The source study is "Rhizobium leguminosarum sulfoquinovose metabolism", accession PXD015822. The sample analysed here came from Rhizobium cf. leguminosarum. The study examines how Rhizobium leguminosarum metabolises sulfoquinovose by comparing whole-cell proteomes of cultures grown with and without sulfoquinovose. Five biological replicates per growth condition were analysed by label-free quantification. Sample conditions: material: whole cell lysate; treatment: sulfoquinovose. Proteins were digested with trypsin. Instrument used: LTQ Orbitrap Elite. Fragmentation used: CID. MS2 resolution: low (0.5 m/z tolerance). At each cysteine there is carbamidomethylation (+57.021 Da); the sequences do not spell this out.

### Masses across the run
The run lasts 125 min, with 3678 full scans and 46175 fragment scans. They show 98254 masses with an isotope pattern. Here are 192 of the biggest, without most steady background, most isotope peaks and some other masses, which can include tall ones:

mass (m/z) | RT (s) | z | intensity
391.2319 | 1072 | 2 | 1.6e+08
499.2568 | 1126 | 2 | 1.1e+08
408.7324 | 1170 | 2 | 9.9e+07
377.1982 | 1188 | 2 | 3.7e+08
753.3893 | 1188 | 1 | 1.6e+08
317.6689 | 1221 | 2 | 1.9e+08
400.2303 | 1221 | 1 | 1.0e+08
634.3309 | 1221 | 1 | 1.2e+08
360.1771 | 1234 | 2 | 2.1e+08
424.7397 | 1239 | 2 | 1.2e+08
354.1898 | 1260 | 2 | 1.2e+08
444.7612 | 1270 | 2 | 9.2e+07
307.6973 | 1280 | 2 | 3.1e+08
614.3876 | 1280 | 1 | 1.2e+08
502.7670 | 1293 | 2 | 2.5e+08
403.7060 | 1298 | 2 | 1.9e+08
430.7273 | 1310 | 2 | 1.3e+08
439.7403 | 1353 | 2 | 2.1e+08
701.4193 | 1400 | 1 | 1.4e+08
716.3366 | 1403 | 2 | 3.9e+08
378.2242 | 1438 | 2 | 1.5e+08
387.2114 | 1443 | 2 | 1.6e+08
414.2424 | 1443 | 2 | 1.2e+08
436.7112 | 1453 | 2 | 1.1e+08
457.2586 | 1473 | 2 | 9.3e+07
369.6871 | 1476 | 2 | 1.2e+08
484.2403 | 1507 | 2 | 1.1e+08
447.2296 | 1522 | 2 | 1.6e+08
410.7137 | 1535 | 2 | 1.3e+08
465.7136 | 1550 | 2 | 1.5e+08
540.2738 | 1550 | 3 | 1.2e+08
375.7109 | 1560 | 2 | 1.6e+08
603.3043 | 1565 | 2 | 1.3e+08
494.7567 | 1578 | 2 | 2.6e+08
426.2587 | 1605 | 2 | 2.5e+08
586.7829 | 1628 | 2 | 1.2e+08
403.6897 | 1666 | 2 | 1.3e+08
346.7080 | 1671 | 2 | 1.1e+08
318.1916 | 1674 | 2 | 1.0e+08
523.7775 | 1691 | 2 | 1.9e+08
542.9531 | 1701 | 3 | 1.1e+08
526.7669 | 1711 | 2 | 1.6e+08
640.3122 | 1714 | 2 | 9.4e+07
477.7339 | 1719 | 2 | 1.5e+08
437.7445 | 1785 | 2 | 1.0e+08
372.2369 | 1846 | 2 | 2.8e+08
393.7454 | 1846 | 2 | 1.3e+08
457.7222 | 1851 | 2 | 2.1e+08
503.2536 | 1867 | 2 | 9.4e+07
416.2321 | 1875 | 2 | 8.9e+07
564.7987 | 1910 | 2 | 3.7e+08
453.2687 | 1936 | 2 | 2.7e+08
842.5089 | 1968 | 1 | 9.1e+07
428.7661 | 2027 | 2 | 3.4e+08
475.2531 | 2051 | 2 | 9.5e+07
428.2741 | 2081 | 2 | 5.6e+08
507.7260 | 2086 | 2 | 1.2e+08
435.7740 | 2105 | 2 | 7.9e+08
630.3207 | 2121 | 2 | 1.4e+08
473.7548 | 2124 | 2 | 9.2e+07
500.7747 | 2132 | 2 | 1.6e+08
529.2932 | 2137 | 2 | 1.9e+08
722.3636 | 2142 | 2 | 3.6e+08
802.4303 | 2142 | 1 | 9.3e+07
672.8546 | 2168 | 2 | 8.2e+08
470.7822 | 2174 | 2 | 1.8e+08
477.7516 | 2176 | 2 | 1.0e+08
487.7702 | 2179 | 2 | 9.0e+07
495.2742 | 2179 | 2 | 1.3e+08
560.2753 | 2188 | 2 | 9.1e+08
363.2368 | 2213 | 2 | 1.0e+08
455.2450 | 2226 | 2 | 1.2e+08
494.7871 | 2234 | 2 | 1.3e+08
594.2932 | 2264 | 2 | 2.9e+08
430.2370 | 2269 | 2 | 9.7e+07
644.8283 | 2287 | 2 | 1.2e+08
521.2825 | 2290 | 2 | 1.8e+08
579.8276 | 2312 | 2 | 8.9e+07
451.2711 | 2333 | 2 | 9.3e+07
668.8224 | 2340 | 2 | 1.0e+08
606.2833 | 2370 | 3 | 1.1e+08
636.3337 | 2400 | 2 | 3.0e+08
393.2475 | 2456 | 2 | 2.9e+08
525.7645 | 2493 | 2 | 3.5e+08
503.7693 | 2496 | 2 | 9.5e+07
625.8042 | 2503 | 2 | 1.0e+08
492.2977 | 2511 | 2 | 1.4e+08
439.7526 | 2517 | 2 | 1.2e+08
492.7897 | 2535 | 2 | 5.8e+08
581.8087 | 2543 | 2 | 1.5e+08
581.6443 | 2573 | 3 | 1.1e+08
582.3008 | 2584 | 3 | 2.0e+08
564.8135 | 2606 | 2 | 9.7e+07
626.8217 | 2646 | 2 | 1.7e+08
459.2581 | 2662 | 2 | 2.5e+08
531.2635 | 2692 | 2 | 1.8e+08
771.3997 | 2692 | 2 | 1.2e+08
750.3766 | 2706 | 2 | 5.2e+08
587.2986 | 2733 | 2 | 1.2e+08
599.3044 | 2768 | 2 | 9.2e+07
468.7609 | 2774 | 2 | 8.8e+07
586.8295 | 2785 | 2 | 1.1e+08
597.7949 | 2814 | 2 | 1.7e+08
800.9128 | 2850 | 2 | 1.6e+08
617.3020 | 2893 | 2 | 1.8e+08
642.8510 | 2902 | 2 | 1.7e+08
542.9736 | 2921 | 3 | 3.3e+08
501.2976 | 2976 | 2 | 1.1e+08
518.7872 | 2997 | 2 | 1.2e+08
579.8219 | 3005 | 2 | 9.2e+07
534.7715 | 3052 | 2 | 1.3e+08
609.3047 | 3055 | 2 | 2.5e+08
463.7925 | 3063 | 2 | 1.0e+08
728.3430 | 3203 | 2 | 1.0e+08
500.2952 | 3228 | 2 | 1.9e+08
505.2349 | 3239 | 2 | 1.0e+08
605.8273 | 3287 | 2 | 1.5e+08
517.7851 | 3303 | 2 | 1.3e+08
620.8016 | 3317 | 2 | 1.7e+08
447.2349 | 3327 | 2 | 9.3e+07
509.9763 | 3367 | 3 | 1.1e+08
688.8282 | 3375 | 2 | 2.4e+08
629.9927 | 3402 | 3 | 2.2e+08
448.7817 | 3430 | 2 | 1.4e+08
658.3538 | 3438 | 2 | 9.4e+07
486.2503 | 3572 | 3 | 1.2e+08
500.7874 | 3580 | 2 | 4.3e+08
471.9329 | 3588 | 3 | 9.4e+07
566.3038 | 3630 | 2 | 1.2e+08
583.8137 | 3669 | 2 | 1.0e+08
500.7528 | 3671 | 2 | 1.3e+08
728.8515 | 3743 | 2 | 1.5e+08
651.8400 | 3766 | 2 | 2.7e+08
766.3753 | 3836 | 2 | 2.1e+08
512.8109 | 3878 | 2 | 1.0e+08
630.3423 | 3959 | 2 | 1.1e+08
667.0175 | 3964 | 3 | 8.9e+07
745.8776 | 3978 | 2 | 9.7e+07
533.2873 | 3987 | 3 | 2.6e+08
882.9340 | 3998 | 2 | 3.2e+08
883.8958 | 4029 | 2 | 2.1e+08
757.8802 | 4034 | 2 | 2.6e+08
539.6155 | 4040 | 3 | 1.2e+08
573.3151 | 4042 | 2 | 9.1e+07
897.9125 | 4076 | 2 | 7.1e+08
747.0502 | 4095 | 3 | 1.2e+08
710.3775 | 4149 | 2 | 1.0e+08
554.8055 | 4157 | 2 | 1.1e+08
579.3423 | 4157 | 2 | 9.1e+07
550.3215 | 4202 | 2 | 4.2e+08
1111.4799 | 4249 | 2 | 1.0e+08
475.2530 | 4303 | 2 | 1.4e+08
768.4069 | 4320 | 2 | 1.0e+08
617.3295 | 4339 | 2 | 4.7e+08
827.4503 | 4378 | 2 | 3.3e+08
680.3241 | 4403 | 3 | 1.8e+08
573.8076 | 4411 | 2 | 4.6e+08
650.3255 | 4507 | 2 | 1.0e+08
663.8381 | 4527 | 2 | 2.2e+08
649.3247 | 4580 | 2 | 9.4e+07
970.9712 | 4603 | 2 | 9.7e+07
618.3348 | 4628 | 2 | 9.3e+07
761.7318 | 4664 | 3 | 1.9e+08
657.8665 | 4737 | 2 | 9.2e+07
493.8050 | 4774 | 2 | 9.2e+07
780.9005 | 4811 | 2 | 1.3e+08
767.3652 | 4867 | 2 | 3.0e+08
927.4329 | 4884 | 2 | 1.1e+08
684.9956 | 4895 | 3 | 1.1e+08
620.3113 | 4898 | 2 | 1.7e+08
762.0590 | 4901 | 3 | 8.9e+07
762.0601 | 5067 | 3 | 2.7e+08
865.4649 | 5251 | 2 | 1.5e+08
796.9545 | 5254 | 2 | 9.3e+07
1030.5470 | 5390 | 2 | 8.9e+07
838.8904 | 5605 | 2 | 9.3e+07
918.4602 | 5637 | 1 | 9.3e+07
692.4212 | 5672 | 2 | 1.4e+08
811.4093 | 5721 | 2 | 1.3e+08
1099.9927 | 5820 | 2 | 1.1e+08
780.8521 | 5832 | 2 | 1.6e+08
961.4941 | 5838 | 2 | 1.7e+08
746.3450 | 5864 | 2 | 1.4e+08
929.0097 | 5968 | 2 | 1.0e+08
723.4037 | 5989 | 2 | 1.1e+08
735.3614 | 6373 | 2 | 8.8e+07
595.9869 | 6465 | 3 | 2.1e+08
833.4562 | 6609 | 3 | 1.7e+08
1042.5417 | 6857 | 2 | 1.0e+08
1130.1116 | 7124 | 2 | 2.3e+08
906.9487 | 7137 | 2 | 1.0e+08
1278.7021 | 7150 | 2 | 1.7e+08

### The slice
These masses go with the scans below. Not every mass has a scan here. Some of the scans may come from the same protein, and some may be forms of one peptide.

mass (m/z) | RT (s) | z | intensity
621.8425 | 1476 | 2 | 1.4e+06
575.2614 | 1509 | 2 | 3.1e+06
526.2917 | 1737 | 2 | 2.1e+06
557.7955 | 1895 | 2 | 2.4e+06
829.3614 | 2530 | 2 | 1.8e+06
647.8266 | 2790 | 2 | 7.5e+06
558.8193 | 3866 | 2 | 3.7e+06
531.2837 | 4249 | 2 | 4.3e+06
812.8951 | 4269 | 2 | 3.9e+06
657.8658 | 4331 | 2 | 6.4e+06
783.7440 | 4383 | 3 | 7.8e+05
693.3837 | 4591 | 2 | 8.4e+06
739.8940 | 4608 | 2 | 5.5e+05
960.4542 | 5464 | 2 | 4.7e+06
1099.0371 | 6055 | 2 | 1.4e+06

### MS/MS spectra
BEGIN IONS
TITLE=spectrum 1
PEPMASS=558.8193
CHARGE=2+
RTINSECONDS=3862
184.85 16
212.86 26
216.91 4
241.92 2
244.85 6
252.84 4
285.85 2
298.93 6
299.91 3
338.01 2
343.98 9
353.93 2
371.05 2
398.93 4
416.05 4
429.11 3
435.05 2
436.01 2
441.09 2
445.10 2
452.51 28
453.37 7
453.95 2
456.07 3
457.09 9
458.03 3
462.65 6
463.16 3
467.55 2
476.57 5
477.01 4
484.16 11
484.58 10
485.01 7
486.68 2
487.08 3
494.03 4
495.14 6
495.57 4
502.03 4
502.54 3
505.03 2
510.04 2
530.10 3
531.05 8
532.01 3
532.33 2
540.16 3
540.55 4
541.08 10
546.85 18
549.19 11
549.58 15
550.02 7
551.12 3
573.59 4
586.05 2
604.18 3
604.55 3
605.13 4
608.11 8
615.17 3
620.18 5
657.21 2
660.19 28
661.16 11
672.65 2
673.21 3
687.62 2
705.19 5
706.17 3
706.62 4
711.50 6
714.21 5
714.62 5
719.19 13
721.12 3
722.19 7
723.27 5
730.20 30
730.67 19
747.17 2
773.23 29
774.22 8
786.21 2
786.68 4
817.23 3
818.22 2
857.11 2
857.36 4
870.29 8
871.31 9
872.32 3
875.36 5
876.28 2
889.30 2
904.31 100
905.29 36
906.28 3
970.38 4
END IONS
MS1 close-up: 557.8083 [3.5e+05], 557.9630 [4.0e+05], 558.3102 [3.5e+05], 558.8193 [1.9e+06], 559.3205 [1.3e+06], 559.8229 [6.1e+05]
Peak identities: 416.05: y4 | 531.05: y5 +D | 660.19: y6 +E | 773.23: y7 +I | 904.31: y8 +M | 452.51: y8 2+ | 212.86: b2 +LV | 343.98: b3 +M | 457.09: b4 +I | 586.05: b5 +E | 970.38: b9 | 184.85: a2 | 429.11: a4 | 730.20: a7 | 549.58: precursor-H2O 2+ | 458.03: b4 isotope | 532.01: y5 isotope | 661.16: y6 isotope | 774.22: y7 isotope | 905.29: y8 isotope
Sequences that fit:
  LVMIEDGVLK (99%)

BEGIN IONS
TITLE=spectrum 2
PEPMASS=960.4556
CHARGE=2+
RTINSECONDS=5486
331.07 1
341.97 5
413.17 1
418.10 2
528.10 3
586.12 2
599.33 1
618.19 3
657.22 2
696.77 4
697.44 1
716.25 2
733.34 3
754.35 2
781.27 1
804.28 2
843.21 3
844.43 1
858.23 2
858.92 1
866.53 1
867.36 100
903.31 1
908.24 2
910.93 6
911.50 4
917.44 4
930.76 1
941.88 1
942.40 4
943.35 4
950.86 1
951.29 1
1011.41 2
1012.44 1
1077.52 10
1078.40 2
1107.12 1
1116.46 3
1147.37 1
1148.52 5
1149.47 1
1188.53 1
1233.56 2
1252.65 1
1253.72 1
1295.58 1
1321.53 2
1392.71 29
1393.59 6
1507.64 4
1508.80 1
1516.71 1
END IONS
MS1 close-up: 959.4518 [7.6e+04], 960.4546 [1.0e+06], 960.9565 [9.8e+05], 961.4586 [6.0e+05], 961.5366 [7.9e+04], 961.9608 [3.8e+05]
Peak identities: 618.19: y6 | 733.34: y7 +D | 804.28: y8 +A | 917.44: y9 +L | 1077.52: y10 +C | 1148.52: y11 +A | 1392.71: y13 +PF | 696.77: y13 2+ | 1507.64: y14 +D | 867.36: y16 2+ +PE | 910.93: y17 2+ +S | 528.10: b5 | 843.21: b8 +PFA | 1116.46: b10 +CL | 1078.40: y10 isotope | 1149.47: y11 isotope | 1393.59: y13 isotope | 1508.80: y14 isotope
Sequences that fit:
  VSPEDPFACLADEASLAK (99%)

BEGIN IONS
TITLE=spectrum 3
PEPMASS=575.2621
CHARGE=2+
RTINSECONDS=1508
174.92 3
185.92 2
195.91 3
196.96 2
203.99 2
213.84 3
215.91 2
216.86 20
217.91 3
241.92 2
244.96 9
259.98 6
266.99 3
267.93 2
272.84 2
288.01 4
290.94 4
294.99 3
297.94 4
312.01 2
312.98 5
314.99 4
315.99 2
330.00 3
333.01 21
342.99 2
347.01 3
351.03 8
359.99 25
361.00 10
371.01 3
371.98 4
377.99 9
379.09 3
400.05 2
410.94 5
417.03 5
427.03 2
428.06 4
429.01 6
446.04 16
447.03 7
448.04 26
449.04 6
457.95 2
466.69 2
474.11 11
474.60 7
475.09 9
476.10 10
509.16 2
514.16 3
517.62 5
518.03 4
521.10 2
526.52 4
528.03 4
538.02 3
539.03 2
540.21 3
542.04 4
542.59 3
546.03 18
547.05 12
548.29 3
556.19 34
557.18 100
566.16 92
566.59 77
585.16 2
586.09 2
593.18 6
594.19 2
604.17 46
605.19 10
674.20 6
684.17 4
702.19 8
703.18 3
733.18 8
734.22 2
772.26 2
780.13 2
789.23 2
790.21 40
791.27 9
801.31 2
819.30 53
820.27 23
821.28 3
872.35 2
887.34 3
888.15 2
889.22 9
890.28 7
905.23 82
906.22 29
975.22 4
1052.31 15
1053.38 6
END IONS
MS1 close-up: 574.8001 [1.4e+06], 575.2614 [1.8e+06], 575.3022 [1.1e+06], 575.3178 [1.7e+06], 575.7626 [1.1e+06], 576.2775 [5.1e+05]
Peak identities: 174.92: y1 +R | 361.00: y3 +GE | 448.04: y4 +S | 604.17: y6 +GV | 733.18: y7 +E | 790.21: y8 +G | 905.23: y9 +D | 1052.31: y10 +F | 244.96: b2 +PF | 359.99: b3 +D | 417.03: b4 +G | 546.03: b5 +E | 702.19: b7 +GV | 789.23: b8 +S | 975.22: b10 +GE | 528.03: b5-H2O | 585.16: b6-H2O | 684.17: b7-H2O | 216.86: a2 | 674.20: a7 | 566.16: precursor-H2O 2+ | 449.04: y4 isotope | 605.19: y6 isotope | 703.18: b7 isotope | 734.22: y7 isotope | 791.27: y8 isotope | 906.22: y9 isotope | 1053.38: y10 isotope
Sequences that fit:
  PFDGEGVSGER (99%)

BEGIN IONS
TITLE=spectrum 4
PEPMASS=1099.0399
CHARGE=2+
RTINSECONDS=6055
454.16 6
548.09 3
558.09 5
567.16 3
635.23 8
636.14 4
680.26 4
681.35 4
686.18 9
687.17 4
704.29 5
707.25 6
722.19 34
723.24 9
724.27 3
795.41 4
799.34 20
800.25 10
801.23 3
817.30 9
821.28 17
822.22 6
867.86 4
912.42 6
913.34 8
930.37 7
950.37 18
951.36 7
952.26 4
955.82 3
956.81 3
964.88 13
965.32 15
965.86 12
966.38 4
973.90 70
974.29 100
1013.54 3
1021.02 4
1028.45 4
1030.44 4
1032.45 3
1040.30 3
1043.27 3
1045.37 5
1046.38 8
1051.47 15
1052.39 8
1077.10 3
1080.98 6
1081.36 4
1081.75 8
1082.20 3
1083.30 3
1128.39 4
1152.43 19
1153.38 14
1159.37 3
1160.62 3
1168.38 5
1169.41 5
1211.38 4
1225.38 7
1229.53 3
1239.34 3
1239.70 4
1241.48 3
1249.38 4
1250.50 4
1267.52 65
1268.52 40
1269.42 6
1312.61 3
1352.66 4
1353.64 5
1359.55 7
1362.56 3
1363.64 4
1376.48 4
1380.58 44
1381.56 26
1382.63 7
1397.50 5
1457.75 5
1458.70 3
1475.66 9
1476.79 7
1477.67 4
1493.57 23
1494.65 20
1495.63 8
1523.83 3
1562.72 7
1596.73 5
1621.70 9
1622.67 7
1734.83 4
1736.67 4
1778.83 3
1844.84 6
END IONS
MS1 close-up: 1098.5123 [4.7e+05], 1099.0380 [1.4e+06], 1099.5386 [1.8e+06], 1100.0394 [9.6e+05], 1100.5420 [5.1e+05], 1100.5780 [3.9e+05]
Peak identities: 635.23: y5 | 722.19: y6 +S | 821.28: y7 +V | 950.37: y8 +E | 1051.47: y9 +T | 1152.43: y10 +T | 1267.52: y11 +D | 1380.58: y12 +L | 1493.57: y13 +L | 1621.70: y14 +Q | 1734.83: y15 +L | 867.86: y15 2+ | 974.29: y17 2+ +PD | 817.30: b7 | 930.37: b8 +L | 1045.37: b9 +D | 1376.48: b12 +TTE | 1475.66: b13 +V | 1562.72: b14 +S | 1778.83: b16 +SE | 1249.38: y11-H2O | 1362.56: y12-H2O | 964.88: y17-H2O 2+ | 1046.38: y18-H2O 2+ | 558.09: b5-H2O | 686.18: b6-H2O | 799.34: b7-H2O | 912.42: b8-H2O | 913.34: b8-NH3 | 1028.45: b9-NH3 | 1128.39: b10-H2O | 1229.53: b11-H2O | 1359.55: b12-NH3 | 636.14: y5 isotope | 723.24: y6 isotope | 822.22: y7 isotope | 951.36: y8 isotope | 1052.39: y9 isotope | 1153.38: y10 isotope | 1268.52: y11 isotope | 1381.56: y12 isotope | 1476.79: b13 isotope | 1494.65: y13 isotope | 1622.67: y14 isotope
Sequences that fit:
  SYPDLQLLDTTEVSSEMLR (99%)

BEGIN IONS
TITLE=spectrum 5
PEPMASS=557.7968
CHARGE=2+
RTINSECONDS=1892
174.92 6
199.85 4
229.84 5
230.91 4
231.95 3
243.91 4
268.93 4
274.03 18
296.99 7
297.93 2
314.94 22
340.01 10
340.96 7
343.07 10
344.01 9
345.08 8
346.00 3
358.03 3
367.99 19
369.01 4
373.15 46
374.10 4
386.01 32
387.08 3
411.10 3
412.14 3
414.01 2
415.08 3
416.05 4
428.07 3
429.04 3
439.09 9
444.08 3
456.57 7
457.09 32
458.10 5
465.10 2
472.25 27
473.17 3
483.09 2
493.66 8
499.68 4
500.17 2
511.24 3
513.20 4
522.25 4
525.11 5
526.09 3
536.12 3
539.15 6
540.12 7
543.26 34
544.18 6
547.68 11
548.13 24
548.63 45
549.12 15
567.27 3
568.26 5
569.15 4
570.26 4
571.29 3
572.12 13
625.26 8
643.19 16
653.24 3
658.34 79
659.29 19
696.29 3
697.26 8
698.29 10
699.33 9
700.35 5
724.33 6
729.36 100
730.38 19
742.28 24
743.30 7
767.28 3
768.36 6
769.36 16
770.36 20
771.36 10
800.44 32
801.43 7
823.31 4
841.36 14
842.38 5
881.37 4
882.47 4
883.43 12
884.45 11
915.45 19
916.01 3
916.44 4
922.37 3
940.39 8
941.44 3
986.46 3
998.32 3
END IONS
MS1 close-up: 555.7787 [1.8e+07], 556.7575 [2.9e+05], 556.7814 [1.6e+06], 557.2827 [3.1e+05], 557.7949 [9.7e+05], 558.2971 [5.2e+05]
Peak identities: 274.03: y2 +VR | 373.15: y3 +V | 472.25: y4 +V | 543.26: y5 +A | 658.34: y6 +D | 729.36: y7 +A | 800.44: y8 +A | 915.45: y9 +D | 986.46: y10 +A | 493.66: y10 2+ | 314.94: b4 | 386.01: b5 +A | 457.09: b6 +A | 572.12: b7 +D | 643.19: b8 +A | 742.28: b9 +V | 841.36: b10 +V | 940.39: b11 +V | 296.99: b4-H2O | 367.99: b5-H2O | 439.09: b6-H2O | 625.26: b8-H2O | 724.33: b9-H2O | 823.31: b10-H2O | 922.37: b11-H2O | 548.63: precursor-H2O 2+ | 369.01: b5-H2O isotope | 374.10: y3 isotope | 387.08: b5 isotope | 458.10: b6 isotope | 473.17: y4 isotope | 659.29: y6 isotope | 730.38: y7 isotope | 743.30: b9 isotope | 801.43: y8 isotope | 842.38: b10 isotope | 941.44: b11 isotope
Sequences that fit:
  AGADAADAVVVR (99%)

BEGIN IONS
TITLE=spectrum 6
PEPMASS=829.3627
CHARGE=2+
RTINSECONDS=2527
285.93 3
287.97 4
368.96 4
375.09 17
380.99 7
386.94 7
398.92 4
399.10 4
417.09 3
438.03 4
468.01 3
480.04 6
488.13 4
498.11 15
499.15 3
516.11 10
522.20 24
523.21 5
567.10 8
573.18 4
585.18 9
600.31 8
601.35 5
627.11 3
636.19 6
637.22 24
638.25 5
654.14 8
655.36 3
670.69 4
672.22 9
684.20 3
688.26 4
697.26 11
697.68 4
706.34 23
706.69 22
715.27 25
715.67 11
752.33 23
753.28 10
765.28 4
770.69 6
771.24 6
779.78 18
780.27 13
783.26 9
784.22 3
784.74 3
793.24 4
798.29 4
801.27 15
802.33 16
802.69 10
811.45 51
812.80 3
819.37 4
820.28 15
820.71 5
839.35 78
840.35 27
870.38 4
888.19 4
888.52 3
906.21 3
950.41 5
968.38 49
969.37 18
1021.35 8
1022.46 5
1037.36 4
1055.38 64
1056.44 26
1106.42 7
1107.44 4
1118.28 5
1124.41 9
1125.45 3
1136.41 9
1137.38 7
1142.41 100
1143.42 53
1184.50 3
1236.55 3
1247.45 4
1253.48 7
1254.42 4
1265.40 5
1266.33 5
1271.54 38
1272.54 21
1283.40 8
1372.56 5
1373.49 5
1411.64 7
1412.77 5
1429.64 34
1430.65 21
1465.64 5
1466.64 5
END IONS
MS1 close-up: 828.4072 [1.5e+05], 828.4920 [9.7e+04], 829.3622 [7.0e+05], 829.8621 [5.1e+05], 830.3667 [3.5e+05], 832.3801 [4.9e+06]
Peak identities: 375.09: y3 +SLR | 522.20: y4 +F | 637.22: y5 +D | 752.33: y6 +D | 839.35: y7 +S | 968.38: y8 +E | 1055.38: y9 +S | 1142.41: y10 +S | 1271.54: y11 +E | 636.19: y11 2+ | 1372.56: y12 +T | 1429.64: y13 +G | 715.27: y13 2+ | 779.78: y14 2+ +E | 516.11: b5 | 819.37: b8 +SSE | 906.21: b9 +S | 1021.35: b10 +D | 1136.41: b11 +D | 1283.40: b12 +F | 950.41: y8-H2O | 1037.36: y9-H2O | 1124.41: y10-H2O | 1253.48: y11-H2O | 706.34: y13-H2O 2+ | 498.11: b5-H2O | 585.18: b6-H2O | 672.22: b7-H2O | 801.27: b8-H2O | 1118.28: b11-H2O | 1265.40: b12-H2O | 488.13: a5 | 820.28: precursor-H2O 2+ | 523.21: y4 isotope | 638.25: y5 isotope | 753.28: y6 isotope | 840.35: y7 isotope | 969.37: y8 isotope | 1022.46: b10 isotope | 1056.44: y9 isotope | 1137.38: b11 isotope | 1143.42: y10 isotope | 1272.54: y11 isotope | 1373.49: y12 isotope | 1430.65: y13 isotope
Sequences that fit:
  VEGTESSESDDFSLR (99%)

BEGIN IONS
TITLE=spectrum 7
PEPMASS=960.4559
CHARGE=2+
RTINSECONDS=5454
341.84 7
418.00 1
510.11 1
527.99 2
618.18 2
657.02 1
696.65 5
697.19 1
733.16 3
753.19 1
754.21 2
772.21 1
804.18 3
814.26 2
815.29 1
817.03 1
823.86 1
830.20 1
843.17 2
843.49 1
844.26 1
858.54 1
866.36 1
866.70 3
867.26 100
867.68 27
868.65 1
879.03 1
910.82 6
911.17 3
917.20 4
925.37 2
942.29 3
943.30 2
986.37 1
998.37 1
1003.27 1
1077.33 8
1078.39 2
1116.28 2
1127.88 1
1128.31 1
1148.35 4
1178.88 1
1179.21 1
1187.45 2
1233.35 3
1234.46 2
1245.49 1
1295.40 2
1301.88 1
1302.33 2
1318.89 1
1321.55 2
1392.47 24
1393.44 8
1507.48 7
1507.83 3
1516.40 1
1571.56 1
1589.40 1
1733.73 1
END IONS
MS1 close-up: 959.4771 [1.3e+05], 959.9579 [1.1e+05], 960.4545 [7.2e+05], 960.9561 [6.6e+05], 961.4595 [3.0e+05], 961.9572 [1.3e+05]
Same precursor as scan 2. Recurring here: scan 2's y9, y10, y11, y13, y13 2+, y14, y16 2+ and y17 2+.
Peak identities: 618.18: y6 | 733.16: y7 +D | 804.18: y8 +A | 917.20: y9 +L | 1077.33: y10 +C | 1148.35: y11 +A | 1392.47: y13 +PF | 696.65: y13 2+ | 1507.48: y14 +D | 867.26: y16 2+ +PE | 910.82: y17 2+ +S | 843.17: b8 | 1116.28: b10 +CL | 1187.45: b11 +A | 1302.33: b12 +D | 1078.39: y10 isotope | 1393.44: y13 isotope
Sequences that fit:
  VSPEDPFACLADEASLAK (99%)

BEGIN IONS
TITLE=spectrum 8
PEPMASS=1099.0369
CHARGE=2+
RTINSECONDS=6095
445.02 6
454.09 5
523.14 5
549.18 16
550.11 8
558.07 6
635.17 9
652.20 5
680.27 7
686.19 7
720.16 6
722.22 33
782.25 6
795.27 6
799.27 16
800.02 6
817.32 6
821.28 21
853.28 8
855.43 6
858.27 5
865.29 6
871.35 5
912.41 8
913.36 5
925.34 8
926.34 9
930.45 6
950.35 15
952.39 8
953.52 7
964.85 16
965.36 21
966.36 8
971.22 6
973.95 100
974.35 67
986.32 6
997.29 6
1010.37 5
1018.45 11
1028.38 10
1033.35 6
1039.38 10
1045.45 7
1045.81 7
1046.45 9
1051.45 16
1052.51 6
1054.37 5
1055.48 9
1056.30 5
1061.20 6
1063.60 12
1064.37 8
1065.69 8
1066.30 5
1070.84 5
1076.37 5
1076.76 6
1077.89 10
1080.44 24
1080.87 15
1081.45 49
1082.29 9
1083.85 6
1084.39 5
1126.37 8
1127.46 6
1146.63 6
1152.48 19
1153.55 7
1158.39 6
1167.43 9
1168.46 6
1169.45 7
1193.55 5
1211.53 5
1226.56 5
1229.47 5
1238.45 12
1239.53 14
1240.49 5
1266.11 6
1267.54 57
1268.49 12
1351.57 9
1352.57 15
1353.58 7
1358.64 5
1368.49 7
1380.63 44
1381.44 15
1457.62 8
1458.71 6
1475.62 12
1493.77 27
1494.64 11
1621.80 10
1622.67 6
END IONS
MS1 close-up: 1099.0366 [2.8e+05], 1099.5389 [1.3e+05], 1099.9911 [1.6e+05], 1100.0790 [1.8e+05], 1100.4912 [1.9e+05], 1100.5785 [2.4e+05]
Same precursor as scan 4. The peaks in common include scan 4's y8, y9, y10, y11, y12, y13, y14 and y17 2+.
Peak identities: 635.17: y5 | 722.22: y6 +S | 821.28: y7 +V | 950.35: y8 +E | 1051.45: y9 +T | 1152.48: y10 +T | 1267.54: y11 +D | 1380.63: y12 +L | 1493.77: y13 +L | 1621.80: y14 +Q | 973.95: y17 2+ +PDL | 1055.48: y18 2+ +Y | 817.32: b7 | 930.45: b8 +L | 1045.45: b9 +D | 1146.63: b10 +T | 1475.62: b13 +TEV | 1033.35: y9-H2O | 1046.45: y18-H2O 2+ | 445.02: b4-H2O | 686.19: b6-H2O | 799.27: b7-H2O | 912.41: b8-H2O | 1028.38: b9-NH3 | 1229.47: b11-H2O | 1358.64: b12-H2O | 1457.62: b13-H2O | 1052.51: y9 isotope | 1153.55: y10 isotope | 1268.49: y11 isotope | 1381.44: y12 isotope | 1494.64: y13 isotope | 1622.67: y14 isotope
Sequences that fit:
  SYPDLQLLDTTEVSSEMLR (99%)

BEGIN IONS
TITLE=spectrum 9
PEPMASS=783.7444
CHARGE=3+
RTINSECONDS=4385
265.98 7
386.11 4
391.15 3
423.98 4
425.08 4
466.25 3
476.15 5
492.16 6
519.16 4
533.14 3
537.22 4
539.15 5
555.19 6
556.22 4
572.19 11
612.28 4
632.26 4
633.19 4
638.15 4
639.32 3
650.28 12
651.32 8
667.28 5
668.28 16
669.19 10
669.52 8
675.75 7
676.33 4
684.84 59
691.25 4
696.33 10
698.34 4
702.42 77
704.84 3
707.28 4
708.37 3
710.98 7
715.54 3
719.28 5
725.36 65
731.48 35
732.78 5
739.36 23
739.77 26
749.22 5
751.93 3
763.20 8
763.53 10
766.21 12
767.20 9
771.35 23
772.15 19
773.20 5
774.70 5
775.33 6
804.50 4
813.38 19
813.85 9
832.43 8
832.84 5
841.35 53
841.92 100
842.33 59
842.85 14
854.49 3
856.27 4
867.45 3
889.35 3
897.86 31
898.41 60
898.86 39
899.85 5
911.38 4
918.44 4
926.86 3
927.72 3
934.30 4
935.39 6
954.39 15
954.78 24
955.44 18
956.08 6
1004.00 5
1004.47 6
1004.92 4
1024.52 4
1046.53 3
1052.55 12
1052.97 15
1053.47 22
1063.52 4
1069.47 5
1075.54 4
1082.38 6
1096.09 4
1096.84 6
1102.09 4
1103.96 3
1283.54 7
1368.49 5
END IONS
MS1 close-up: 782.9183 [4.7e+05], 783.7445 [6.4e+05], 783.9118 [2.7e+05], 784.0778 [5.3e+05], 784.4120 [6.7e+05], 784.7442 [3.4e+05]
Peak identities: 771.35: y7 | 572.19: y11 2+ | 739.77: y14 2+ +PHT | 813.38: y15 2+ +F | 841.35: y16 2+ +G | 898.41: y17 2+ +L | 954.78: y18 2+ +I | 1004.00: y19 2+ +V | 1052.97: y20 2+ +P | 702.42: y20 3+ | 1096.09: y21 2+ +S | 555.19: b6 | 668.28: b7 +L | 725.36: b8 +G | 537.22: b6-H2O | 650.28: b7-H2O | 731.48: b15-H2O 2+ or y21 3+
Sequences that fit:
  GTSPVILGFPHTGTNVPAEIADR (98%)

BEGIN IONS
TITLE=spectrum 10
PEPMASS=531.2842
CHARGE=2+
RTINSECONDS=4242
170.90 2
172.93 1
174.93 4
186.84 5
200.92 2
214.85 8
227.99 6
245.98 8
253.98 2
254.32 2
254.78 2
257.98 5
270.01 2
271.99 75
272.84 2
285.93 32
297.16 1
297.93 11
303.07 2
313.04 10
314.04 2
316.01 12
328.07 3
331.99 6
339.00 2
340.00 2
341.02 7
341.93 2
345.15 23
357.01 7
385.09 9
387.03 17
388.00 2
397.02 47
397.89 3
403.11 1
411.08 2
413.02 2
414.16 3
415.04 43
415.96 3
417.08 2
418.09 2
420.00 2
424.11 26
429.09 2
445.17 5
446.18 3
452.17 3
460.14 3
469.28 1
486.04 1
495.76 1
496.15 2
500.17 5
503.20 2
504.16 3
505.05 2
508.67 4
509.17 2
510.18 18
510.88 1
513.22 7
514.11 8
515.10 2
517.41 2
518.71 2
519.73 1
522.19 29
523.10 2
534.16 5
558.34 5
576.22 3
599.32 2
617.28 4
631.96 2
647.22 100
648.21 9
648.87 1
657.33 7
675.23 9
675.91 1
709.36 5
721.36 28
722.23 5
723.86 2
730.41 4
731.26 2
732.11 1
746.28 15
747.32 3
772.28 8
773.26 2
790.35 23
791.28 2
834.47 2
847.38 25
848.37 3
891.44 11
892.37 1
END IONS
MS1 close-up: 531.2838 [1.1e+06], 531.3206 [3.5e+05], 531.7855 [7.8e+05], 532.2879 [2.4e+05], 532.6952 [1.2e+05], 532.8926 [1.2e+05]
Peak identities: 174.93: y1 +R | 271.99: y2 +P | 387.03: y3 +D | 534.16: y4 +F | 647.22: y5 +I | 746.28: y6 +V | 847.38: y7 +T | 424.11: y7 2+ | 316.01: b3 +DVT | 415.04: b4 +V | 675.23: b6 +IF | 790.35: b7 +D | 297.93: b3-H2O | 397.02: b4-H2O | 510.18: b5-H2O | 772.28: b7-H2O | 500.17: a5 | 522.19: precursor-H2O 2+ | 388.00: y3 isotope | 397.89: b4-H2O isotope | 415.96: b4 isotope | 648.21: y5 isotope | 747.32: y6 isotope | 773.26: b7-H2O isotope | 791.28: b7 isotope | 848.37: y7 isotope
Sequences that fit:
  DVTVIFDPR (99%)

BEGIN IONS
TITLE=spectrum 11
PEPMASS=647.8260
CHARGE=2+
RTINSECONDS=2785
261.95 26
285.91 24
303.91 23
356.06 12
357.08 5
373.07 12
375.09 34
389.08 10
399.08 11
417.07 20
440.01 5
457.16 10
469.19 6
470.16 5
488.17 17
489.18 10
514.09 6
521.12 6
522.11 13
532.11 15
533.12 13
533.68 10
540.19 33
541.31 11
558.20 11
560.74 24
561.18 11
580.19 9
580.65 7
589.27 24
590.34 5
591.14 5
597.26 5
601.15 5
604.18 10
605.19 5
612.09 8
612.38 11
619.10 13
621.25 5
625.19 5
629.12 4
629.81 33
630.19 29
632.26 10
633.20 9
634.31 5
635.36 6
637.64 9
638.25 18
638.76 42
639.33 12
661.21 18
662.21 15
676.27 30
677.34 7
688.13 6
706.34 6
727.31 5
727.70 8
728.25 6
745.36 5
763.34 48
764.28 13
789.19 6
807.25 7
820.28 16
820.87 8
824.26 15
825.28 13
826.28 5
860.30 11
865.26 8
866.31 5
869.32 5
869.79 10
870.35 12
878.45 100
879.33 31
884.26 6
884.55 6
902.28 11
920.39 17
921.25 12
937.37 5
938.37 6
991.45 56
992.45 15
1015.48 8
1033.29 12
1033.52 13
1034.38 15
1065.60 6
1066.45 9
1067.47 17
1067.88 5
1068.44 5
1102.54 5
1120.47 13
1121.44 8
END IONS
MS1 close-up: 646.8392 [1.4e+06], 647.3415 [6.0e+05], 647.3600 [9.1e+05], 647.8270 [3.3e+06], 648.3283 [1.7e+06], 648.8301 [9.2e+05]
Peak identities: 261.95: y2 +SR | 375.09: y3 +L | 488.17: y4 +L | 589.27: y5 +T | 676.27: y6 +S | 763.34: y7 +S | 878.45: y8 +D | 991.45: y9 +I | 560.74: y10 2+ +E | 604.18: y11 2+ +S | 303.91: b3 +SSE | 417.07: b4 +I | 532.11: b5 +D | 619.10: b6 +S | 807.25: b8 +ST | 920.39: b9 +L | 1033.52: b10 +L | 745.36: y7-H2O | 860.30: y8-H2O | 285.91: b3-H2O | 399.08: b4-H2O | 514.09: b5-H2O | 601.15: b6-H2O | 688.13: b7-H2O | 789.19: b8-H2O | 902.28: b9-H2O | 1015.48: b10-H2O | 389.08: a4 | 1120.47: y10 or b11 | 638.76: precursor-H2O 2+ | 590.34: y5 isotope | 677.34: y6 isotope | 764.28: y7 isotope | 879.33: y8 isotope | 921.25: b9 isotope | 992.45: y9 isotope
Sequences that fit:
  SSEIDSSTLLSR (99%)

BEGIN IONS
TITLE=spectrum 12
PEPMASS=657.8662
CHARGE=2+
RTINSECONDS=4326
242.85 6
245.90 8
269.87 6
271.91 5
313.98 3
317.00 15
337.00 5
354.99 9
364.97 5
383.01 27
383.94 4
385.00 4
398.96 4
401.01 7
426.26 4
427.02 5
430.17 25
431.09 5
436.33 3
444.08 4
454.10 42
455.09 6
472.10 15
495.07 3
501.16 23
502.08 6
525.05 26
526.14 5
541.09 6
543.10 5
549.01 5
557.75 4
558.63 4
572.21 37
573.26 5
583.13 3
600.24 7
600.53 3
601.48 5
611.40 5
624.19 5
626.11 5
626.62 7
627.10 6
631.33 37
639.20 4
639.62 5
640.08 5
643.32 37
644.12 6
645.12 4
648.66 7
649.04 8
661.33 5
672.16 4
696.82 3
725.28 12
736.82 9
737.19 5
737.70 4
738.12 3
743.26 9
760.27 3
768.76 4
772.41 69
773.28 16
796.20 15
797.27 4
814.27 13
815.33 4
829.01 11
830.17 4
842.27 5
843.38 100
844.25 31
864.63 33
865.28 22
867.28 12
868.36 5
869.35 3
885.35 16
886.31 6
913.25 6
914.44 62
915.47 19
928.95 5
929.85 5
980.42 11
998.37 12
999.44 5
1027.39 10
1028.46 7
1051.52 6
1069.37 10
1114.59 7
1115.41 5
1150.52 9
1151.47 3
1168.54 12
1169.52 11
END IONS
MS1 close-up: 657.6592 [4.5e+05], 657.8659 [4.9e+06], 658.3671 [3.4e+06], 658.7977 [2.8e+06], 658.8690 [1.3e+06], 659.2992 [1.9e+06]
Peak identities: 317.00: y3 +AVK | 430.17: y4 +L | 501.16: y5 +A | 572.21: y6 +A | 643.32: y7 +A | 772.41: y8 +E | 843.38: y9 +A | 914.44: y10 +A | 1027.39: y11 +L | 1114.59: y12 +S | 401.01: b4 | 472.10: b5 +A | 543.10: b6 +A | 672.16: b7 +E | 743.26: b8 +A | 814.27: b9 +A | 885.35: b10 +A | 998.37: b11 +L | 1069.37: b12 +A | 1168.54: b13 +V | 383.01: b4-H2O | 454.10: b5-H2O | 525.05: b6-H2O | 725.28: b8-H2O | 796.20: b9-H2O | 867.28: b10-H2O | 980.42: b11-H2O | 1051.52: b12-H2O | 1150.52: b13-H2O | 444.08: a5 | 383.94: b4-H2O isotope | 431.09: y4 isotope | 455.09: b5-H2O isotope | 502.08: y5 isotope | 573.26: y6 isotope | 773.28: y8 isotope | 797.27: b9-H2O isotope | 815.33: b9 isotope | 844.25: y9 isotope | 868.36: b10-H2O isotope | 886.31: b10 isotope | 915.47: y10 isotope | 999.44: b11 isotope | 1028.46: y11 isotope | 1115.41: y12 isotope | 1151.47: b13-H2O isotope | 1169.52: b13 isotope
Sequences that fit:
  EASLAAEAAALAVK (99%)

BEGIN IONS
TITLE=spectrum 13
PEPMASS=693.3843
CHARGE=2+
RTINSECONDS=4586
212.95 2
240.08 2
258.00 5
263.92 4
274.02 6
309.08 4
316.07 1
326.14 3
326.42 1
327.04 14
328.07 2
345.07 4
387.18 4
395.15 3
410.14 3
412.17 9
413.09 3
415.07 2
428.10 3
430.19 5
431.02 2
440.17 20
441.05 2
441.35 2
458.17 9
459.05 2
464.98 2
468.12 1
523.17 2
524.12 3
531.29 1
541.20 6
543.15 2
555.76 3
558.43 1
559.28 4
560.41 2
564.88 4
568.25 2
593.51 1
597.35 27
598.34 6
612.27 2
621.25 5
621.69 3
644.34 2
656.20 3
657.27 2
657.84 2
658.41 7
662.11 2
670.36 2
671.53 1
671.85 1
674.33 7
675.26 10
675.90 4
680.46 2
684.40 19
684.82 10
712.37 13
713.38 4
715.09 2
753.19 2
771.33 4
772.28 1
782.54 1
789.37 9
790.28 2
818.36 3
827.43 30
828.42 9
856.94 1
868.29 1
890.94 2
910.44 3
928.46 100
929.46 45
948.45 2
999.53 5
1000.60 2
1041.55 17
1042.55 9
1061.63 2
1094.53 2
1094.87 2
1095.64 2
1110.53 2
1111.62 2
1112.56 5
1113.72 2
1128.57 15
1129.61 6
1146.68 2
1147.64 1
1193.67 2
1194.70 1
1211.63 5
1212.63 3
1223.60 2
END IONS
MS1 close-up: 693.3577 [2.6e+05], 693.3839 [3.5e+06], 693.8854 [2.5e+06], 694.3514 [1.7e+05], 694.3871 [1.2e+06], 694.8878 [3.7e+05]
Peak identities: 274.02: y2 +VR | 387.18: y3 +I | 597.35: y5 +PL | 712.37: y6 +D | 827.43: y7 +D | 928.46: y8 +T | 1041.55: y9 +I | 1128.57: y10 +S | 564.88: y10 2+ | 258.00: b3 +SGL | 345.07: b4 +S | 458.17: b5 +I | 559.28: b6 +T | 674.33: b7 +D | 789.37: b8 +D | 999.53: b10 +PL | 1112.56: b11 +I | 1211.63: b12 +V | 910.44: y8-H2O | 1110.53: y10-H2O | 327.04: b4-H2O | 440.17: b5-H2O | 541.20: b6-H2O | 656.20: b7-H2O | 771.33: b8-H2O | 1094.53: b11-H2O | 430.19: a5 | 684.40: precursor-H2O 2+ | 441.05: b5-H2O isotope | 459.05: b5 isotope | 560.41: b6 isotope | 598.34: y5 isotope | 657.27: b7-H2O isotope | 713.38: y6 isotope | 772.28: b8-H2O isotope | 790.28: b8 isotope | 828.42: y7 isotope | 929.46: y8 isotope | 1000.60: b10 isotope | 1042.55: y9 isotope | 1113.72: b11 isotope | 1129.61: y10 isotope | 1212.63: b12 isotope
Sequences that fit:
  SGLSITDDPLIVR (99%)

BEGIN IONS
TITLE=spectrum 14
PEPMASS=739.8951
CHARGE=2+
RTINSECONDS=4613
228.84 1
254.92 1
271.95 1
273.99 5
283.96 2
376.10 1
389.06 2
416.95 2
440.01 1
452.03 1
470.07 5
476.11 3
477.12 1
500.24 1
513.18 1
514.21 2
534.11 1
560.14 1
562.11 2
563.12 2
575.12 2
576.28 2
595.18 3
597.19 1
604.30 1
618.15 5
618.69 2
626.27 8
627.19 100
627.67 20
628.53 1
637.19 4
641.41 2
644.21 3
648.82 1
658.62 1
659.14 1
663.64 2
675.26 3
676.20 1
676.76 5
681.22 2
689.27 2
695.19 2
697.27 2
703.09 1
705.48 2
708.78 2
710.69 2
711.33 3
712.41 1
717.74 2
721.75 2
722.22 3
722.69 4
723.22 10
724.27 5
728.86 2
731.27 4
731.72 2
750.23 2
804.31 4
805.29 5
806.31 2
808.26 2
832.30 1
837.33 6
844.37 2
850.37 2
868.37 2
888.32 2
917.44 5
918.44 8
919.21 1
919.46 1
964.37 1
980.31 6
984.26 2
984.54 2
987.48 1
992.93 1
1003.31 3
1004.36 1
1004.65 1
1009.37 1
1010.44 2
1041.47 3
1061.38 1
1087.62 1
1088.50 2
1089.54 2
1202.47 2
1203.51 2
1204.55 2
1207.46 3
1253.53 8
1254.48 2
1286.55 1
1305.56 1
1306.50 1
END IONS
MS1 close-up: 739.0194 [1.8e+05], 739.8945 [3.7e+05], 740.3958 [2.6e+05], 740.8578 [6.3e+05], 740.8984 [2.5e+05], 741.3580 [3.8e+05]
Peak identities: 273.99: y2 +VR | 476.11: y4 +TT | 804.31: y7 +DNV | 917.44: y8 +L | 562.11: b5 | 675.26: b6 +L | 1003.31: b9 +DNV | 477.12: y4 isotope | 676.20: b6 isotope | 1004.36: b9 isotope
Sequences that fit:
  LYDGLLDNVTTVR (90%)

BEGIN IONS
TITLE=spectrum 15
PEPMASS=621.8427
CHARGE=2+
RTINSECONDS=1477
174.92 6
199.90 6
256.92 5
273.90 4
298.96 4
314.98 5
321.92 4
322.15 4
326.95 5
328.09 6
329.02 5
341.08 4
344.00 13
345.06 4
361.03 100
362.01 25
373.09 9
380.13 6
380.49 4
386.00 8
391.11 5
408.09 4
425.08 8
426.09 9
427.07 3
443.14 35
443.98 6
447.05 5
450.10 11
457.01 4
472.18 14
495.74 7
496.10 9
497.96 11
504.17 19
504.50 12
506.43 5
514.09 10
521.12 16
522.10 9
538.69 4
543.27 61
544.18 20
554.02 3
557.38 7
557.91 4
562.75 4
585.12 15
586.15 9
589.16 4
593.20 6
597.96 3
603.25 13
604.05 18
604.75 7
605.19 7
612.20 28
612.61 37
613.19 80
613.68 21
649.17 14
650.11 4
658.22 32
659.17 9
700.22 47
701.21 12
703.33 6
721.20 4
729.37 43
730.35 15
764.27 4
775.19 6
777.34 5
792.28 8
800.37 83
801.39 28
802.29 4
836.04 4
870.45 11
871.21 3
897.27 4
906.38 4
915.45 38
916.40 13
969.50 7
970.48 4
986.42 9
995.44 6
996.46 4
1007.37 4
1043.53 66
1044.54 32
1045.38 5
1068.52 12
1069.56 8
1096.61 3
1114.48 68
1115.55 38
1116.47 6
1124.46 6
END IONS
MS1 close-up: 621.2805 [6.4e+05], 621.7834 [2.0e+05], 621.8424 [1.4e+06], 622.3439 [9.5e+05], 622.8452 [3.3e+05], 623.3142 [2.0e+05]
Relative to scan 5, the neutral mass is about 128.09 Da heavier. Recurring here: scan 5's y3, y4, y5, y6, y7, y8, y9 and y10. Moved by the same mass: that scan's b4 to 443.14 (b5 here), b5 to 514.09 (b6 here), b6 to 585.12 (b7 here), b7 to 700.22 (b8 here), b9 to 870.45 (b10 here).
Peak identities: 373.09: y3 +VVR | 472.18: y4 +V | 543.27: y5 +A | 658.22: y6 +D | 729.37: y7 +A | 800.37: y8 +A | 915.45: y9 +D | 986.42: y10 +A | 1043.53: y11 +G | 1114.48: y12 +A | 328.09: b4 | 443.14: b5 +D | 514.09: b6 +A | 585.12: b7 +A | 700.22: b8 +D | 870.45: b10 +AV | 1068.52: b12 +VV | 425.08: b5-H2O | 426.09: b5-NH3 | 496.10: b6-H2O | 613.19: precursor-H2O 2+ | 427.07: b5-NH3 isotope | 443.98: b5 isotope | 544.18: y5 isotope | 659.17: y6 isotope | 701.21: b8 isotope | 730.35: y7 isotope | 801.39: y8 isotope | 916.40: y9 isotope | 1044.54: y11 isotope | 1069.56: b12 isotope | 1115.55: y12 isotope
Sequences that fit:
  KAGADAADAVVVR (99%)

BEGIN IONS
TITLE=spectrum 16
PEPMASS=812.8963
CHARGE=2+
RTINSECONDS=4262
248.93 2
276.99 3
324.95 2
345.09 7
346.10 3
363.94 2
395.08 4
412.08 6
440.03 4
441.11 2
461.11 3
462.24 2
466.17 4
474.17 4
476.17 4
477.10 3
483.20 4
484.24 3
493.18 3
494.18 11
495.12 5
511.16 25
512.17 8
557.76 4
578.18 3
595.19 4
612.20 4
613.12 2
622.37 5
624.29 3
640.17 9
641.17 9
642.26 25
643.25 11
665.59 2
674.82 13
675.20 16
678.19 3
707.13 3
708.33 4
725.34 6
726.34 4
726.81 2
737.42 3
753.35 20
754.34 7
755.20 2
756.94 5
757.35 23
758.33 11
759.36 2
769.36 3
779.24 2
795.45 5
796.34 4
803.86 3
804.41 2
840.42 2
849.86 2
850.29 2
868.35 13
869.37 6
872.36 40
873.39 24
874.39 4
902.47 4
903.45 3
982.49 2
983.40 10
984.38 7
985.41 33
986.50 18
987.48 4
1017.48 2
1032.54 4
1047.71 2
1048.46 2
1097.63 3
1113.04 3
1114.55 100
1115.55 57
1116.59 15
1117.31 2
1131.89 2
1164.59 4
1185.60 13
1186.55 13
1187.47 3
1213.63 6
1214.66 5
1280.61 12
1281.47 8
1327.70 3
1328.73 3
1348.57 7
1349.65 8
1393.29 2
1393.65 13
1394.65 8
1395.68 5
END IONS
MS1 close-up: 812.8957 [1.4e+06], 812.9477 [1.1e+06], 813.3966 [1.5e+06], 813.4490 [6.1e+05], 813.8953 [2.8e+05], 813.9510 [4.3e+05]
Peak identities: 345.09: y3 +IGR | 474.17: y4 +E | 642.26: y6 +PA | 757.35: y7 +D | 872.36: y8 +D | 985.41: y9 +L | 1114.55: y10 +E | 557.76: y10 2+ | 1185.60: y11 +A | 1348.57: y12 +Y | 675.20: y12 2+ | 511.16: b4 | 640.17: b5 +E | 753.35: b6 +L | 868.35: b7 +D | 983.40: b8 +D | 1280.61: b11 +PAE | 1393.65: b12 +I | 624.29: y6-H2O | 494.18: b4-NH3 | 850.29: b7-H2O | 483.20: a4 | 612.20: a5 | 725.34: a6 | 840.42: a7 | 512.17: b4 isotope | 643.25: y6 isotope | 754.34: b6 isotope | 758.33: y7 isotope | 869.37: b7 isotope | 873.39: y8 isotope | 984.38: b8 isotope | 986.50: y9 isotope | 1115.55: y10 isotope | 1281.47: b11 isotope | 1349.65: y12 isotope | 1394.65: b12 isotope
Sequences that fit:
  LYYAELDDPAEIGR (99%)

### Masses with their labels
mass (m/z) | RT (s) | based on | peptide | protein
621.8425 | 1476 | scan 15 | KAGADAADAVVVR | TldD/PmbA family protein (A0A7Y2RAP1)
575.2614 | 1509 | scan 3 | PFDGEGVSGER | TldD/PmbA family protein (A0A7Y2RAP1)
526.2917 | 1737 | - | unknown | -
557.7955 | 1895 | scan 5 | AGADAADAVVVR | TldD/PmbA family protein (A0A7Y2RAP1)
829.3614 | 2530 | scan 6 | VEGTESSESDDFSLR | TldD/PmbA family protein (A0A7Y2RAP1)
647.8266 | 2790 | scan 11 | SSEIDSSTLLSR | TldD/PmbA family protein (A0A7Y2RAP1)
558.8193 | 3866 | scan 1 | LVMIEDGVLK | TldD/PmbA family protein (A0A7Y2RAP1)
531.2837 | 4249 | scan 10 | DVTVIFDPR | TldD/PmbA family protein (A0A7Y2RAP1)
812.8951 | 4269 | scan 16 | LYYAELDDPAEIGR | TldD/PmbA family protein (A0A7Y2RAP1)
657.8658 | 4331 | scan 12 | EASLAAEAAALAVK | TldD/PmbA family protein (A0A7Y2RAP1)
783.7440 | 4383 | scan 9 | GTSPVILGFPHTGTNVPAEIADR | hutG
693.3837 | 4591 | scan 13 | SGLSITDDPLIVR | TldD/PmbA family protein (A0A7Y2RAP1)
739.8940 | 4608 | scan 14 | LYDGLLDNVTTVR | hutG
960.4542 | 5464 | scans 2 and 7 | VSPEDPFACLADEASLAK | TldD/PmbA family protein (A0A7Y2RAP1)
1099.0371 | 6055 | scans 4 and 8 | SYPDLQLLDTTEVSSEMLR | TldD/PmbA family protein (A0A7Y2RAP1)

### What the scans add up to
- Scans 1, 2, 3, 4, 5, 6, 7, 8, 10, 11, 12, 13, 15 and 16: 12 peptides of TldD/PmbA family protein (HLI17_30270, A0A7Y2RAP1, Rhizobium laguerreae). These scans cover residues 2-13, 23-35, 48-62, 93-143, 201-214, 234-242, 278-290 and 296-316 of its 448 residues.
- Scans 9 and 14: 2 peptides of N-formylglutamate deformylase (hutG, A0A7Y2QZS1, Rhizobium laguerreae). These scans cover residues 10-32 and 50-62 of its 267 residues.